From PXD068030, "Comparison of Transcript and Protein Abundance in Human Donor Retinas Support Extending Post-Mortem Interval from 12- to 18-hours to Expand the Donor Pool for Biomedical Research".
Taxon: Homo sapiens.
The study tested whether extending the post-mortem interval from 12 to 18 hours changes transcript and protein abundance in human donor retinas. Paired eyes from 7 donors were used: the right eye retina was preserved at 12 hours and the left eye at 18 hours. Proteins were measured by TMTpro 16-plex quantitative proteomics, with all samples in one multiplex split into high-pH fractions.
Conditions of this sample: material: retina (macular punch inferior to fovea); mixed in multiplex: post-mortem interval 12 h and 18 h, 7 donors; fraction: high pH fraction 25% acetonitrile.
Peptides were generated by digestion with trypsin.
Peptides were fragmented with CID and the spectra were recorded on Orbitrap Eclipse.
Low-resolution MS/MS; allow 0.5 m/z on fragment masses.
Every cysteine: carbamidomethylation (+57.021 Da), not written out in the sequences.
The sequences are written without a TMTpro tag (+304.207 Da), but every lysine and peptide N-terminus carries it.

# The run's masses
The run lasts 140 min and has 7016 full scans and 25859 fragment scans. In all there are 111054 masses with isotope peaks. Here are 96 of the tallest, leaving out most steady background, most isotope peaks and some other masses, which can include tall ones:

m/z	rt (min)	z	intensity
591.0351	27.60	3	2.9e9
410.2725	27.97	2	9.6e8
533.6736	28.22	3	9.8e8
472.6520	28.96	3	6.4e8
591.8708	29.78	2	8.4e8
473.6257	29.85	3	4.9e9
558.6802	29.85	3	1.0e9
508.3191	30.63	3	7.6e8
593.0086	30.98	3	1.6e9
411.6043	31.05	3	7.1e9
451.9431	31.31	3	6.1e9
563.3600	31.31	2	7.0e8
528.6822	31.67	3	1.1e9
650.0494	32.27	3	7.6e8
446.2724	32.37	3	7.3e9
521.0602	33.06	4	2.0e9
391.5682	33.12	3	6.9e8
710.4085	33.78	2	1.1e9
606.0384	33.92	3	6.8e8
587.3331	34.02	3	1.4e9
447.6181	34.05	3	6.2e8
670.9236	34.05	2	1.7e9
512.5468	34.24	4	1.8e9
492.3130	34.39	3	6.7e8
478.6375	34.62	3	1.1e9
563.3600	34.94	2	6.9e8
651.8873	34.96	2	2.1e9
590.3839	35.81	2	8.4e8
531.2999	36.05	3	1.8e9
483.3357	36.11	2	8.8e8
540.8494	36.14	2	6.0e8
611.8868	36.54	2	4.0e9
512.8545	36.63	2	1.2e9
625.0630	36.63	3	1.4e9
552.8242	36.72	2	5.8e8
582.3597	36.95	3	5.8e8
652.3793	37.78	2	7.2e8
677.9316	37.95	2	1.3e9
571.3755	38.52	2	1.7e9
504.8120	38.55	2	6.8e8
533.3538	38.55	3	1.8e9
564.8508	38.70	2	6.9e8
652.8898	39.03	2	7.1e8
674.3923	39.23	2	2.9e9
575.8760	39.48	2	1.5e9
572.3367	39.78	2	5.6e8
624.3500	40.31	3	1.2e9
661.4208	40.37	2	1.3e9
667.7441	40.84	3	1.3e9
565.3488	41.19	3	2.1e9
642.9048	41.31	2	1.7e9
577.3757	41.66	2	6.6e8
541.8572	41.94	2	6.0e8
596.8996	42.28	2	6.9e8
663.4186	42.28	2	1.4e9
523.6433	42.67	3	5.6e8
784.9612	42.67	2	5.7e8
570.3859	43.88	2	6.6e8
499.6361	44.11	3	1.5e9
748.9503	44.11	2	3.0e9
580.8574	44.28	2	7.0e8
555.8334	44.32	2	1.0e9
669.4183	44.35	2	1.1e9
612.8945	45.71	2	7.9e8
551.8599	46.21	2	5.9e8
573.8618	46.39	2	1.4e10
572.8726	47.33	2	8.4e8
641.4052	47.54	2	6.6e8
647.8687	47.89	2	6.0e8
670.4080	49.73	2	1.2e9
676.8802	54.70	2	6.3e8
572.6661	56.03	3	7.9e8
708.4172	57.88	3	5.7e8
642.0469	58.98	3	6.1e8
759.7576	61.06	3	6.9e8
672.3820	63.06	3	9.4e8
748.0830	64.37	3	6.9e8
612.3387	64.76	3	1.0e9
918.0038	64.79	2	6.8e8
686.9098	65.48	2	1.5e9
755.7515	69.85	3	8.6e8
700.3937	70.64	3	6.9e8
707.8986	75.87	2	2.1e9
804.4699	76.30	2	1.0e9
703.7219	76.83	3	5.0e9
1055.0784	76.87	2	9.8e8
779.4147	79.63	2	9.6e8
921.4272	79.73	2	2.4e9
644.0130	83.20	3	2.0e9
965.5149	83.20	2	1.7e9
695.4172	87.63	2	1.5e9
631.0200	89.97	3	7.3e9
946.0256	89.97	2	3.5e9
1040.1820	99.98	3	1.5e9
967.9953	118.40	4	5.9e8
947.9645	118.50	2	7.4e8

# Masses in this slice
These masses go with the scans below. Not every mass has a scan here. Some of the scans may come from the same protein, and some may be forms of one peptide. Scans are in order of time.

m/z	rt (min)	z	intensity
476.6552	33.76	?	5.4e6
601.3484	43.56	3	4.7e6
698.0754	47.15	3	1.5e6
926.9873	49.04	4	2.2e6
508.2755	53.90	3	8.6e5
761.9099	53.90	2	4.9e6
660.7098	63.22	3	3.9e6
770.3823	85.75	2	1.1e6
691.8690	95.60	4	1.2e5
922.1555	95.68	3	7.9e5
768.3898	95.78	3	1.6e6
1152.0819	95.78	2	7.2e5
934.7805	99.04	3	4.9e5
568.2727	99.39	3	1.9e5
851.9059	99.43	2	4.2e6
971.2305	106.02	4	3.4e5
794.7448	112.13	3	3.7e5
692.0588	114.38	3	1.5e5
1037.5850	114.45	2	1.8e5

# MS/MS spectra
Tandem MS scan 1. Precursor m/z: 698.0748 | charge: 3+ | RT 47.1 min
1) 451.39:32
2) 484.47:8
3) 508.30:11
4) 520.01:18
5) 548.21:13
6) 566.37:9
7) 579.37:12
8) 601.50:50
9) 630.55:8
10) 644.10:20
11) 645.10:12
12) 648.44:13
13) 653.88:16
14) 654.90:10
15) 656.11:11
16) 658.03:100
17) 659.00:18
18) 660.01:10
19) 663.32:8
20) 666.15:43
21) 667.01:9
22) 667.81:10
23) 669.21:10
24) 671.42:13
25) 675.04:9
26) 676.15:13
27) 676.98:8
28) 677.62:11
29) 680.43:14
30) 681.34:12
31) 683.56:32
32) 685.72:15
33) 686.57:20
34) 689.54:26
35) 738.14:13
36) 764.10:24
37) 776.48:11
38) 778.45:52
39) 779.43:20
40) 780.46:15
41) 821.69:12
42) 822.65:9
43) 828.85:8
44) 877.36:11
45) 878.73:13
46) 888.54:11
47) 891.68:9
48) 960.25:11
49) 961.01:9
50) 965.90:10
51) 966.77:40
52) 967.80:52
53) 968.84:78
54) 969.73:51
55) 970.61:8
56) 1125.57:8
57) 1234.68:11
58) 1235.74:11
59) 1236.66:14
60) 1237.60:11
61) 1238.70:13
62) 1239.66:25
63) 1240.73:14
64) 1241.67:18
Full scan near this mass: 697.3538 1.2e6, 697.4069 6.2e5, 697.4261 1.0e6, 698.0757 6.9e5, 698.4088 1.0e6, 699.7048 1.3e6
Peak labels: 451.39 -> y1, 484.47 -> b3^2+, 520.01 -> b4^2+, 566.37 -> y2, 601.50 -> b5^2+, 658.03 -> b6^2+, 663.32 -> y3-18, 764.10 -> b8^2+, 778.45 -> y4, 779.43 -> y4 isotope, 821.69 -> b9^2+ or b2-17, 891.68 -> y5, 967.80 -> b3, 1125.57 -> y7
Likeliest peptide: KTEAYLPDDK 0.99
Source protein: Protein transport protein Sec16A (SEC16A, O15027)

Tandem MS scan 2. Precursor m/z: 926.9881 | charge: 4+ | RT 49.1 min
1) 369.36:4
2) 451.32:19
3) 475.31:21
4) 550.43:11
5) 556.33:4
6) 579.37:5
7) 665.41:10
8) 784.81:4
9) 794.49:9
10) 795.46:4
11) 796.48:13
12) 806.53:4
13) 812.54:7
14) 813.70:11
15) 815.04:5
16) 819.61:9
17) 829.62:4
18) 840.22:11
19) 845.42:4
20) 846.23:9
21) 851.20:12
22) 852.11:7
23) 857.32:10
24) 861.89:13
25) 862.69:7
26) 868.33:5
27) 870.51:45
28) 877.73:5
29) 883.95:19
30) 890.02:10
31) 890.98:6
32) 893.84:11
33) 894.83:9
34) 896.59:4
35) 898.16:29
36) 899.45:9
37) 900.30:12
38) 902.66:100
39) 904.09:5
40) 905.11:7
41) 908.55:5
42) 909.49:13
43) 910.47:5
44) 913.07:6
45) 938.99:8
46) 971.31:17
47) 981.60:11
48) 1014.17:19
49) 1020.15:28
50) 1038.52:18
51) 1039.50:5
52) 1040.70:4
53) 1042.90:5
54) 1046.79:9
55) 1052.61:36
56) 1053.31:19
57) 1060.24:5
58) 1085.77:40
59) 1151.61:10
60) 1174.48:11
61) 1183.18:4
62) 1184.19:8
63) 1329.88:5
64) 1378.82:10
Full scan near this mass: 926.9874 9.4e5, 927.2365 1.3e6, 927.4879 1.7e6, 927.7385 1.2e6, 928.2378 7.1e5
Peak labels: 369.36 -> b1^2+, 451.32 -> y1, 475.31 -> b3^2+, 550.43 -> y2, 665.41 -> y3, 794.49 -> y4, 795.46 -> y4 isotope, 806.53 -> a2, 812.54 -> y12-98^2+, 877.73 -> b8^2+, 890.02 -> b16^3+, 902.66 -> precursor-98^4+, 909.49 -> y5, 910.47 -> y5 isotope, 971.31 -> b18^3+ or y15-98^2+, 1020.15 -> y15^2+, 1038.52 -> y6, 1039.50 -> y6 isotope, 1052.61 -> b20^3+, 1085.77 -> b21^3+, 1151.61 -> y7, 1329.88 -> y19-98^2+, 1378.82 -> y19^2+
Likeliest peptide: KPDGVKESTESS[+79.9663]NTTIEDEDVK 0.30; or KPDGVKESTES[+79.9663]SNTTIEDEDVK 0.25; or KPDGVKESTESSNT[+79.9663]TIEDEDVK 0.10; or KPDGVKESTESSNTT[+79.9663]IEDEDVK 0.10; or other 0.25
Localization is not certain.
Source protein: Calcium/calmodulin-dependent protein kinase type II subunit delta (CAMK2D, Q13557), if the peptide is right

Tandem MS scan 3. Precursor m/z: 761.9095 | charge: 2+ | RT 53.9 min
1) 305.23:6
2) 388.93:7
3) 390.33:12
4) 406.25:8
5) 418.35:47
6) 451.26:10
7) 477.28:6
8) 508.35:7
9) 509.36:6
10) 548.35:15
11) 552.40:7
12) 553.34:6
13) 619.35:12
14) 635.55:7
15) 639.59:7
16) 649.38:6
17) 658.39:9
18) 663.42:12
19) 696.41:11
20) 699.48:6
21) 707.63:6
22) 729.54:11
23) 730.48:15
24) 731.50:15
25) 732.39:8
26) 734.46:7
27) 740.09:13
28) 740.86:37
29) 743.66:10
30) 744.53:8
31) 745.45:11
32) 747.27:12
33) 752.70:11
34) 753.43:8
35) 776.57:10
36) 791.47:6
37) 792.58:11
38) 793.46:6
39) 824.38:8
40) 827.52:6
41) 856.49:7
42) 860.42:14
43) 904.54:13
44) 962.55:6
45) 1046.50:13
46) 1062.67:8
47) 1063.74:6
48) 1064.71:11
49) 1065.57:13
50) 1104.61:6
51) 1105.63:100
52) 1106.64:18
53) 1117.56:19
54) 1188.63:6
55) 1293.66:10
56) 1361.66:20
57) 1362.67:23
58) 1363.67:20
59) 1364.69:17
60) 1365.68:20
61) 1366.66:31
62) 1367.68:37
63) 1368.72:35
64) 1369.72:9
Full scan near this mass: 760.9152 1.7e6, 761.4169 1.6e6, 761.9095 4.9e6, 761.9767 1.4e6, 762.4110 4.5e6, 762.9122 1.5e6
Peak labels: 477.28 -> b2, 619.35 -> y6, 663.42 -> b3, 747.27 -> y7, 752.70 -> precursor-18^2+, 776.57 -> b4, 860.42 -> y8, 904.54 -> b5, 1046.50 -> y9, 1117.56 -> y10, 1188.63 -> b9
Likeliest peptide: TAWLQGGVACR 0.90
Source protein: Rod outer segment membrane protein 1 (ROM1, Q03395)

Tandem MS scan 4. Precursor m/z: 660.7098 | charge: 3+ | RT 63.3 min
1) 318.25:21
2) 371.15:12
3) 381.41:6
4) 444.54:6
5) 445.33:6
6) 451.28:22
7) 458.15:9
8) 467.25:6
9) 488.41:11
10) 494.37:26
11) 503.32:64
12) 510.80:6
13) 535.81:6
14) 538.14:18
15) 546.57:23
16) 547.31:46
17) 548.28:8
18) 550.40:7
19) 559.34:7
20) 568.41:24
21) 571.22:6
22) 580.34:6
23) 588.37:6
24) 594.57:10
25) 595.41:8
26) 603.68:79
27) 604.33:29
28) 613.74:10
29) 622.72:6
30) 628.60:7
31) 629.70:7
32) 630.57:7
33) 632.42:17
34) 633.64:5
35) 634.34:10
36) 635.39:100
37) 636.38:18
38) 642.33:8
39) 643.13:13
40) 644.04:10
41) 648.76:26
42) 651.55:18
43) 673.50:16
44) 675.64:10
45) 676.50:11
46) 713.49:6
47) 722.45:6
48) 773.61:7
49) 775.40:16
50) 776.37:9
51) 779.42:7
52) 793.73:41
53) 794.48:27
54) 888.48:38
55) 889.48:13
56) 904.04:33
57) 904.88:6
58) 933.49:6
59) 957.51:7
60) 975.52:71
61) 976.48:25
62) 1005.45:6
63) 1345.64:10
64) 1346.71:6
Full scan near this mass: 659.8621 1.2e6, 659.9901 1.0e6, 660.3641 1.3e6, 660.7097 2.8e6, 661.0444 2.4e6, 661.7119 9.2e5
Peak labels: 318.25 -> y3^2+, 451.28 -> y1, 488.41 -> b6^2+, 494.37 -> y7-18^2+, 503.32 -> y7^2+, 546.57 -> y8^2+, 547.31 -> b2, 548.28 -> b2 isotope, 603.68 -> y9^2+, 635.39 -> y3, 636.38 -> y3 isotope, 673.50 -> b10^2+, 722.45 -> y4, 775.40 -> b4, 776.37 -> b4 isotope, 779.42 -> y5, 888.48 -> b5, 889.48 -> b5 isotope, 957.51 -> b6-18, 975.52 -> b6, 976.48 -> b6 isotope, 1005.45 -> y7, 1345.64 -> b10, 1346.71 -> b10 isotope
Likeliest peptide: IEEVLSPEGSPSK 0.99
Source protein: Gamma-adducin (ADD3, Q9UEY8)

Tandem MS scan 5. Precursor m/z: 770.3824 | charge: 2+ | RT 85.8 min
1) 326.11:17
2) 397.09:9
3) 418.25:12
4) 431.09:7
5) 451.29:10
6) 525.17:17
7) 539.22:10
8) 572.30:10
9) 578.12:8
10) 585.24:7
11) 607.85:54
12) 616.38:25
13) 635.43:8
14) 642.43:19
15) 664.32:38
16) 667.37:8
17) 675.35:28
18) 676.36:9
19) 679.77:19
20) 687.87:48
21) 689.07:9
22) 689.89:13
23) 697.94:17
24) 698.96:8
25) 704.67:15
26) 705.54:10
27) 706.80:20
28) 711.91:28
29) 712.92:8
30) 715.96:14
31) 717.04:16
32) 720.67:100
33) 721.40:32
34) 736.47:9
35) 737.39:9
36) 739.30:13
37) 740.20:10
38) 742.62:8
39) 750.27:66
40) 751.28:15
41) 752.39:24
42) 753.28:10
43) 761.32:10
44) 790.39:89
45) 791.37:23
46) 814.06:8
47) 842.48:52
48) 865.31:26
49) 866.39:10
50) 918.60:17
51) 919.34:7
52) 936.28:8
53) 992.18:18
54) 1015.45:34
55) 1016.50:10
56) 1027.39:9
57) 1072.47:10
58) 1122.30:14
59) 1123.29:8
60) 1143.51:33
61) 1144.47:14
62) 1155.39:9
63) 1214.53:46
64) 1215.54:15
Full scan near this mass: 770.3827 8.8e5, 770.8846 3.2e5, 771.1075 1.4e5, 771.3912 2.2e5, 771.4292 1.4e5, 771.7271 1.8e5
Peak labels: 326.11 -> y2, 397.09 -> y3, 418.25 -> b1, 525.17 -> y4, 578.12 -> y5-18, 675.35 -> b3, 676.36 -> b3 isotope, 750.27 -> y7, 751.28 -> y7 isotope, 761.32 -> precursor-18^2+, 790.39 -> b4, 791.37 -> b4 isotope, 865.31 -> y8, 866.39 -> y8 isotope, 919.34 -> y9-17, 936.28 -> y9, 1015.45 -> b7, 1016.50 -> b7 isotope, 1122.30 -> y10, 1123.29 -> y10 isotope, 1143.51 -> b8, 1144.47 -> b8 isotope, 1214.53 -> b9, 1215.54 -> b9 isotope
Likeliest peptide: LWADPGAQACF 0.99
Source protein: Guanine nucleotide-binding protein G(z) subunit alpha (GNAZ, P19086)

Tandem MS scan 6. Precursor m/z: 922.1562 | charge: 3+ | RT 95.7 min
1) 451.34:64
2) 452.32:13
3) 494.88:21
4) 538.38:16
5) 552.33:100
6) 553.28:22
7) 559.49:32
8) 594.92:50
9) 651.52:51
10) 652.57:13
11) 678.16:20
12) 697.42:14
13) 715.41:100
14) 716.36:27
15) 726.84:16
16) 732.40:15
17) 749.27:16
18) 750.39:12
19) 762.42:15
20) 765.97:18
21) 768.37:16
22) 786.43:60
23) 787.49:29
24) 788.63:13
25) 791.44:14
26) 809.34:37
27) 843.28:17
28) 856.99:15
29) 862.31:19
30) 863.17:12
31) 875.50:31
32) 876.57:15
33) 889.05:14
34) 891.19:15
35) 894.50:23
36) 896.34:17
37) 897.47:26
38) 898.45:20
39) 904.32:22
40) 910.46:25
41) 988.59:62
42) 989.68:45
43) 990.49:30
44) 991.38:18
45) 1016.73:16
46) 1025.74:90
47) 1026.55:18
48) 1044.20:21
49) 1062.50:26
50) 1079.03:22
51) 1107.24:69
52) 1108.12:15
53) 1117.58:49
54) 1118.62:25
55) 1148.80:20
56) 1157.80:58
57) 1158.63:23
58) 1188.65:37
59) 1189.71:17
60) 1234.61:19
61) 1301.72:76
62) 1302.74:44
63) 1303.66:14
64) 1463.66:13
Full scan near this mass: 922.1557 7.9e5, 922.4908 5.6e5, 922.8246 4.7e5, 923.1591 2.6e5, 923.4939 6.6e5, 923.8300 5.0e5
Peak labels: 451.34 -> y1, 452.32 -> y1 isotope, 552.33 -> y2, 553.28 -> y2 isotope, 559.49 -> b7^2+, 594.92 -> b8^2+, 651.52 -> b9^2+, 697.42 -> y3-18, 715.41 -> y3, 716.36 -> y3 isotope, 732.40 -> y10^2+, 762.42 -> b4, 765.97 -> b11^2+, 786.43 -> y4, 787.49 -> y4 isotope, 875.50 -> b5, 876.57 -> b5 isotope, 889.05 -> y13^2+, 897.47 -> y5-18, 988.59 -> b6, 989.68 -> b6 isotope, 1016.73 -> b16-18^2+, 1025.74 -> b16^2+, 1062.50 -> y6, 1107.24 -> b17^2+, 1117.58 -> b7, 1118.62 -> b7 isotope, 1157.80 -> b18^2+, 1188.65 -> b8, 1189.71 -> b8 isotope, 1234.61 -> y8, 1301.72 -> b9, 1302.74 -> b9 isotope, 1463.66 -> y10
Likeliest peptide: VTEQLIEAINN[+0.9840]GDFEAYTK 0.90; or VTEQLIEAIN[+0.9840]NGDFEAYTK 0.10
Localization is not certain.
Source protein: Calcium/calmodulin-dependent protein kinase type II subunit delta (CAMK2D, Q13557)

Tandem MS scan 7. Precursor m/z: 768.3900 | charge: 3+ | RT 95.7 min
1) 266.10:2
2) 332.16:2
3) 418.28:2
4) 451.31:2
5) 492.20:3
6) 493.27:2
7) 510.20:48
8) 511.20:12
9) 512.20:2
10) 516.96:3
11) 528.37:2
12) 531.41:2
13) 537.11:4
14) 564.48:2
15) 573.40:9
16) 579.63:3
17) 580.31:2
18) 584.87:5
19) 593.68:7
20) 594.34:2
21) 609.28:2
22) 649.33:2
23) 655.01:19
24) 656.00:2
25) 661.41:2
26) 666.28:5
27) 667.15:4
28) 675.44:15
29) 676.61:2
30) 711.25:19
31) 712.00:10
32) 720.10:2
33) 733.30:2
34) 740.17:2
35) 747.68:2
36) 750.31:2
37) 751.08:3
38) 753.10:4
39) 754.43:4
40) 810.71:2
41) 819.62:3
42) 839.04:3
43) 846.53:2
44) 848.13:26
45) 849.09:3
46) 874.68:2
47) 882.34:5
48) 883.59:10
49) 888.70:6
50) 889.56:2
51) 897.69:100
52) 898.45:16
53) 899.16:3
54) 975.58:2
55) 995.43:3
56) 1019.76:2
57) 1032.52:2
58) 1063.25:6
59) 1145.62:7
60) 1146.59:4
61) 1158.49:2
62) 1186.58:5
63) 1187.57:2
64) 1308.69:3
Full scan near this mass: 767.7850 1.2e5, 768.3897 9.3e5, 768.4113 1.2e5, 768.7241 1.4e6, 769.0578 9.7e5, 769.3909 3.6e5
Peak labels: 266.10 -> y2, 492.20 -> y4-18, 510.20 -> y4, 511.20 -> y4 isotope, 573.40 -> b8^2+, 609.28 -> y5, 655.01 -> b9^2+, 666.28 -> y6, 711.25 -> b10^2+, 753.10 -> b11-18^2+, 819.62 -> b12^2+, 839.04 -> b13-18^2+, 848.13 -> b13^2+, 882.34 -> y8, 897.69 -> b14^2+, 975.58 -> b6, 995.43 -> y9, 1019.76 -> b16^2+, 1063.25 -> b17^2+, 1145.62 -> b8, 1146.59 -> b8 isotope, 1158.49 -> y10, 1308.69 -> b9
Likeliest peptide: IQSNVEGLYLTDGVPFSC 0.99
Source protein: Rod outer segment membrane protein 1 (ROM1, Q03395)

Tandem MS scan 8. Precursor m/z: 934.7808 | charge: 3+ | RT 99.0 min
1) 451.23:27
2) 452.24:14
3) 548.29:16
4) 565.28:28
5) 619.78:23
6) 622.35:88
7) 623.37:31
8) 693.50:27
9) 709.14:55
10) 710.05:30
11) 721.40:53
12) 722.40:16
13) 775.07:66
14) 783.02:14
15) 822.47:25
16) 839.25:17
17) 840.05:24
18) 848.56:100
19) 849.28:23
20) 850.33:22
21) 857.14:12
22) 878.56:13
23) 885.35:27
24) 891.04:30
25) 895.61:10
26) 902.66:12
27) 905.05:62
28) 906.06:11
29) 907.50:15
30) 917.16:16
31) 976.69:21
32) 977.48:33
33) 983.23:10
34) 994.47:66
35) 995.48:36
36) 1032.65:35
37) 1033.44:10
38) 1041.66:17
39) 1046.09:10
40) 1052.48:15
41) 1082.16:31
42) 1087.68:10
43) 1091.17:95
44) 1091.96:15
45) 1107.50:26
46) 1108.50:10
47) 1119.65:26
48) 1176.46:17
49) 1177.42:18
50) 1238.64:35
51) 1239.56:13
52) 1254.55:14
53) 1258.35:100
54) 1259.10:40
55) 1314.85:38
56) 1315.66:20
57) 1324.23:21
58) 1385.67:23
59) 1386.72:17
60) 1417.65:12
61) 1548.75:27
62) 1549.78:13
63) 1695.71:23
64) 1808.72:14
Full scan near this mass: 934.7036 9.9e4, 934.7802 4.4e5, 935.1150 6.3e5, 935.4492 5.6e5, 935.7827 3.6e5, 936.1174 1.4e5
Peak labels: 451.23 -> y3, 548.29 -> y4-17, 565.28 -> y4, 622.35 -> y5, 623.37 -> y5 isotope, 693.50 -> b3, 709.14 -> y12^2+, 721.40 -> y6, 722.40 -> y6 isotope, 775.07 -> b10^2+, 783.02 -> y13^2+, 822.47 -> b4, 848.56 -> b11^2+, 905.05 -> b12^2+, 994.47 -> y9, 995.48 -> y9 isotope, 1032.65 -> b15-18^2+, 1041.66 -> b15^2+, 1052.48 -> b6, 1082.16 -> b16-18^2+, 1091.17 -> b16^2+, 1107.50 -> y10, 1108.50 -> y10 isotope, 1119.65 -> b17^2+, 1176.46 -> b18^2+ or y20^2+, 1238.64 -> b8, 1239.56 -> b8 isotope, 1254.55 -> y11, 1258.35 -> b19^2+, 1314.85 -> b20^2+, 1385.67 -> b9, 1386.72 -> b9 isotope, 1417.65 -> y12, 1548.75 -> b10, 1549.78 -> b10 isotope, 1695.71 -> b11, 1808.72 -> b12
Likeliest peptide: FQLEDDGEFYM[+15.9949]IGSEVGNYLR 0.99
Source protein: SWI/SNF-related matrix-associated actin-dependent regulator of chromatin subfamily B member 1 (SMARCB1, Q12824)

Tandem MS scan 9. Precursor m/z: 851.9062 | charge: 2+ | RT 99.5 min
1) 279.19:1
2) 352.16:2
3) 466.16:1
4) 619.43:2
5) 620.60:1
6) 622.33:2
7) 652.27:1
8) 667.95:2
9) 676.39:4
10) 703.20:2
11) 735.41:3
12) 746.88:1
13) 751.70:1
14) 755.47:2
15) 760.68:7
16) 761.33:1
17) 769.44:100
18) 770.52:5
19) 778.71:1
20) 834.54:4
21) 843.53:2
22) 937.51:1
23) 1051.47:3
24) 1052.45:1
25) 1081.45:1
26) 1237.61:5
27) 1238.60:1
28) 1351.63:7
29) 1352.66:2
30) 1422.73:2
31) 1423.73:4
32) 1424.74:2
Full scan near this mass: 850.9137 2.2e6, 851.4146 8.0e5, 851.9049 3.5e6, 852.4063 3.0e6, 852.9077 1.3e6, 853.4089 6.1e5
Peak labels: 352.16 -> y2, 466.16 -> y3, 622.33 -> b3, 652.27 -> y4, 735.41 -> b4, 937.51 -> b6, 1051.47 -> b7, 1052.45 -> b7 isotope, 1237.61 -> b8, 1238.60 -> b8 isotope, 1351.63 -> b9, 1352.66 -> b9 isotope
Likeliest peptide: STELDSNWNWF 0.90
Source protein: ADP-ribosylation factor GTPase-activating protein 2 (ARFGAP2, Q8N6H7)

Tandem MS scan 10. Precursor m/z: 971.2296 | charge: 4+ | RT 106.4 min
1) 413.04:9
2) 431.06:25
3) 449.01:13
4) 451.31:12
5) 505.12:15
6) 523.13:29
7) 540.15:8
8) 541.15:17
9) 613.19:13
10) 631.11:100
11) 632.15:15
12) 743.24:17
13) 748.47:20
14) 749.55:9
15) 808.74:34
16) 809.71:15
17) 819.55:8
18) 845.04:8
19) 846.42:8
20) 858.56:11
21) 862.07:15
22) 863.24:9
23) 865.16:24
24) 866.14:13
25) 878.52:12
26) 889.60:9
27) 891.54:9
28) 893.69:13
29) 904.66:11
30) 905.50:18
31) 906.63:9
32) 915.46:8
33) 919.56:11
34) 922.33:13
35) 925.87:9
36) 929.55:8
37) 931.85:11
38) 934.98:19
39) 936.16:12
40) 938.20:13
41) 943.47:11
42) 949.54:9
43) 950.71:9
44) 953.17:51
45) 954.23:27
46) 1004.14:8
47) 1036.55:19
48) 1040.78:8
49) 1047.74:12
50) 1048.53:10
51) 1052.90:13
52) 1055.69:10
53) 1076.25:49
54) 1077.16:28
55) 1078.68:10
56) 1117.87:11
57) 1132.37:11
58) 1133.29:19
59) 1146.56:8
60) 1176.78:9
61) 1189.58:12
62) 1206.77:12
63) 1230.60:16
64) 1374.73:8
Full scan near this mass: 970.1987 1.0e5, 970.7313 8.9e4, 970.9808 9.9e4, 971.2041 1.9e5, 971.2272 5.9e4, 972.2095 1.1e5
Peak labels: 748.47 -> b4, 749.55 -> b4 isotope, 808.74 -> b12^2+, 819.55 -> y6, 1047.74 -> y17^2+, 1076.25 -> y18^2+ or y9, 1117.87 -> b18^2+, 1132.37 -> y19^2+
Likeliest peptide: CGILPISQESLLLGDVAYYDYQGSLEEQEER as its M+3 isotope 0.30; or CGILPISQESLLLGDVAYYDYQ[+0.9840]GSLEEQEER as its M+2 isotope 0.15; or CGILPISQ[+0.9840]ESLLLGDVAYYDYQGSLEEQEER as its M+2 isotope 0.10; or other 0.45
A deamidated peptide is hard to tell from a heavier isotope of the unmodified one.
Source protein: Gamma-adducin (ADD3, Q9UEY8), if the peptide is right

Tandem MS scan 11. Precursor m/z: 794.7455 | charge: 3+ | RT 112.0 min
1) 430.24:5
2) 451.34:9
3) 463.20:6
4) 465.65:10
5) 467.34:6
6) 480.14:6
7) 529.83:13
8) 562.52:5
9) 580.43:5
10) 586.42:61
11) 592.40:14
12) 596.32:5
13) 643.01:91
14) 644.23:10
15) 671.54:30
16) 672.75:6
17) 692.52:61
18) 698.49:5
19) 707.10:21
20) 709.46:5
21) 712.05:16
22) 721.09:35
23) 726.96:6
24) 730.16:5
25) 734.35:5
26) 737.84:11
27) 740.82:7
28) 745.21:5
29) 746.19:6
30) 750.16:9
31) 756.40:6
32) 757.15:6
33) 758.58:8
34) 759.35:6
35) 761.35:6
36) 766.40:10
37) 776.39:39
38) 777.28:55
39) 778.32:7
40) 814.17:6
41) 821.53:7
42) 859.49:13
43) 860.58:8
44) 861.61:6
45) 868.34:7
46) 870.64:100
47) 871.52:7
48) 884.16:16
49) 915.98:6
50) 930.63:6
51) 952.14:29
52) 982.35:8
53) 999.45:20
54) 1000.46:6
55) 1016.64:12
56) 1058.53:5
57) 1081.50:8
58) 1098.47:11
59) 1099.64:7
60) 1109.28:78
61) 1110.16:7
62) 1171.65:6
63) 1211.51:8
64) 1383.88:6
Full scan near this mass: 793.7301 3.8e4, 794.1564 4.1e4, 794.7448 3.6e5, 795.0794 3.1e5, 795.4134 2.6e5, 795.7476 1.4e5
Peak labels: 480.14 -> y4, 529.83 -> b8^2+, 586.42 -> b9^2+, 592.40 -> b3, 643.01 -> b10^2+ or y5, 692.52 -> b11^2+, 750.16 -> b12^2+, 756.40 -> y6, 814.17 -> b13^2+, 859.49 -> b6, 860.58 -> b6 isotope, 870.64 -> b14^2+, 884.16 -> y7, 930.63 -> b7, 952.14 -> b15^2+, 982.35 -> y8-17, 999.45 -> y8, 1000.46 -> y8 isotope, 1016.64 -> b16^2+, 1058.53 -> b8, 1098.47 -> y9, 1099.64 -> y9 isotope, 1109.28 -> b18^2+, 1171.65 -> b9, 1211.51 -> y10, 1383.88 -> b11
Likeliest peptide: ASEPGLAQLLVDQIYENAM[+15.9949] 0.99
Source protein: Heat shock protein 75 kDa, mitochondrial (TRAP1, Q12931)

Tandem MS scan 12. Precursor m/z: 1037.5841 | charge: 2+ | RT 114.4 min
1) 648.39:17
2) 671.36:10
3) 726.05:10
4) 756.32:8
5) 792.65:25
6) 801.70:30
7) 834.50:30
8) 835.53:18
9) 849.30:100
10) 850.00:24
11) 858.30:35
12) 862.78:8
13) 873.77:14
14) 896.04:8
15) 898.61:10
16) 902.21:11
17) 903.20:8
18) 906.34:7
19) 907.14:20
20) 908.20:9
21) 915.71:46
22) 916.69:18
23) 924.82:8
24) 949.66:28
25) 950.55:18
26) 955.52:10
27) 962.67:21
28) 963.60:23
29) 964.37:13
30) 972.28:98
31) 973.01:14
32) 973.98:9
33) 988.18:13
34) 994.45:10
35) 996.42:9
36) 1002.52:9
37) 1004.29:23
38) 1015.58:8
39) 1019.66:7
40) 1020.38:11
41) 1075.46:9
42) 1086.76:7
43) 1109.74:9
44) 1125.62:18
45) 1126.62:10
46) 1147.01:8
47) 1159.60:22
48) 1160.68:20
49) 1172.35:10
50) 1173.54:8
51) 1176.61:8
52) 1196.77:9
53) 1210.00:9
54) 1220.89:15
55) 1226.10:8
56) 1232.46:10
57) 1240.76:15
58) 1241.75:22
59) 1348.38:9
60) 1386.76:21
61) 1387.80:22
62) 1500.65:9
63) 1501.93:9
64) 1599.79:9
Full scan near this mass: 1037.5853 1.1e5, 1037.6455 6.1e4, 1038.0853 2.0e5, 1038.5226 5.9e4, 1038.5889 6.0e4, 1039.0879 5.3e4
Peak labels: 648.39 -> b3, 671.36 -> y6-17, 801.70 -> y7, 834.50 -> b5, 835.53 -> b5 isotope, 858.30 -> y8, 915.71 -> y9, 916.69 -> y9 isotope, 949.66 -> b6, 950.55 -> b6 isotope, 1125.62 -> y11, 1126.62 -> y11 isotope, 1159.60 -> b8, 1160.68 -> b8 isotope, 1240.76 -> y12, 1386.76 -> b11, 1387.80 -> b11 isotope, 1500.65 -> b12
Likeliest peptide: TLESVDPLGGLNTIDIL 0.99
Source protein: Dynamin-1-like protein (DNM1L, O00429)

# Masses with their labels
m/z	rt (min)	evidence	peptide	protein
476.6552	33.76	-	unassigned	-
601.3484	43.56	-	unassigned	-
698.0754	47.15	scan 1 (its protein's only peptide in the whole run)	KTEAYLPDDK	SEC16A (rests on one peptide)
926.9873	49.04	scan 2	KPDGVKESTESS[+79.9663]NTTIEDEDVK (only a guess)	CAMK2D, if the peptide is right
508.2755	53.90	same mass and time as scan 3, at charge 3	TAWLQGGVACR	ROM1
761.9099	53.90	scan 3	TAWLQGGVACR	ROM1
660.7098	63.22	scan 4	IEEVLSPEGSPSK	ADD3
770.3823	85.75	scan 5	LWADPGAQACF	GNAZ
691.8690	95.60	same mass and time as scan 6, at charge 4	VTEQLIEAINN[+0.9840]GDFEAYTK (site uncertain)	CAMK2D
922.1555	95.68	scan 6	VTEQLIEAINN[+0.9840]GDFEAYTK (site uncertain)	CAMK2D
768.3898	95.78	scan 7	IQSNVEGLYLTDGVPFSC	ROM1
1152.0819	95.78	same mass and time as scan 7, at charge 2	IQSNVEGLYLTDGVPFSC	ROM1
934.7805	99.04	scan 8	FQLEDDGEFYM[+15.9949]IGSEVGNYLR	SMARCB1
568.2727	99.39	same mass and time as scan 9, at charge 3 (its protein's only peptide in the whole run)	STELDSNWNWF	ARFGAP2 (rests on one peptide)
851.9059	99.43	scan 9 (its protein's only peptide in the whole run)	STELDSNWNWF	ARFGAP2 (rests on one peptide)
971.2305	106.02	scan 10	CGILPISQESLLLGDVAYYDYQGSLEEQEER as its M+3 isotope (only a guess)	ADD3, if the peptide is right
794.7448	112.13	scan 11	ASEPGLAQLLVDQIYENAM[+15.9949]	TRAP1
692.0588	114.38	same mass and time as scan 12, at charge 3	TLESVDPLGGLNTIDIL	DNM1L
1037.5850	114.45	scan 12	TLESVDPLGGLNTIDIL	DNM1L

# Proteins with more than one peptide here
- Scans 3 and 7: 2 peptides of Rod outer segment membrane protein 1 (ROM1, Q03395). These scans cover residues 199-216 and 321-331 of its 351 residues.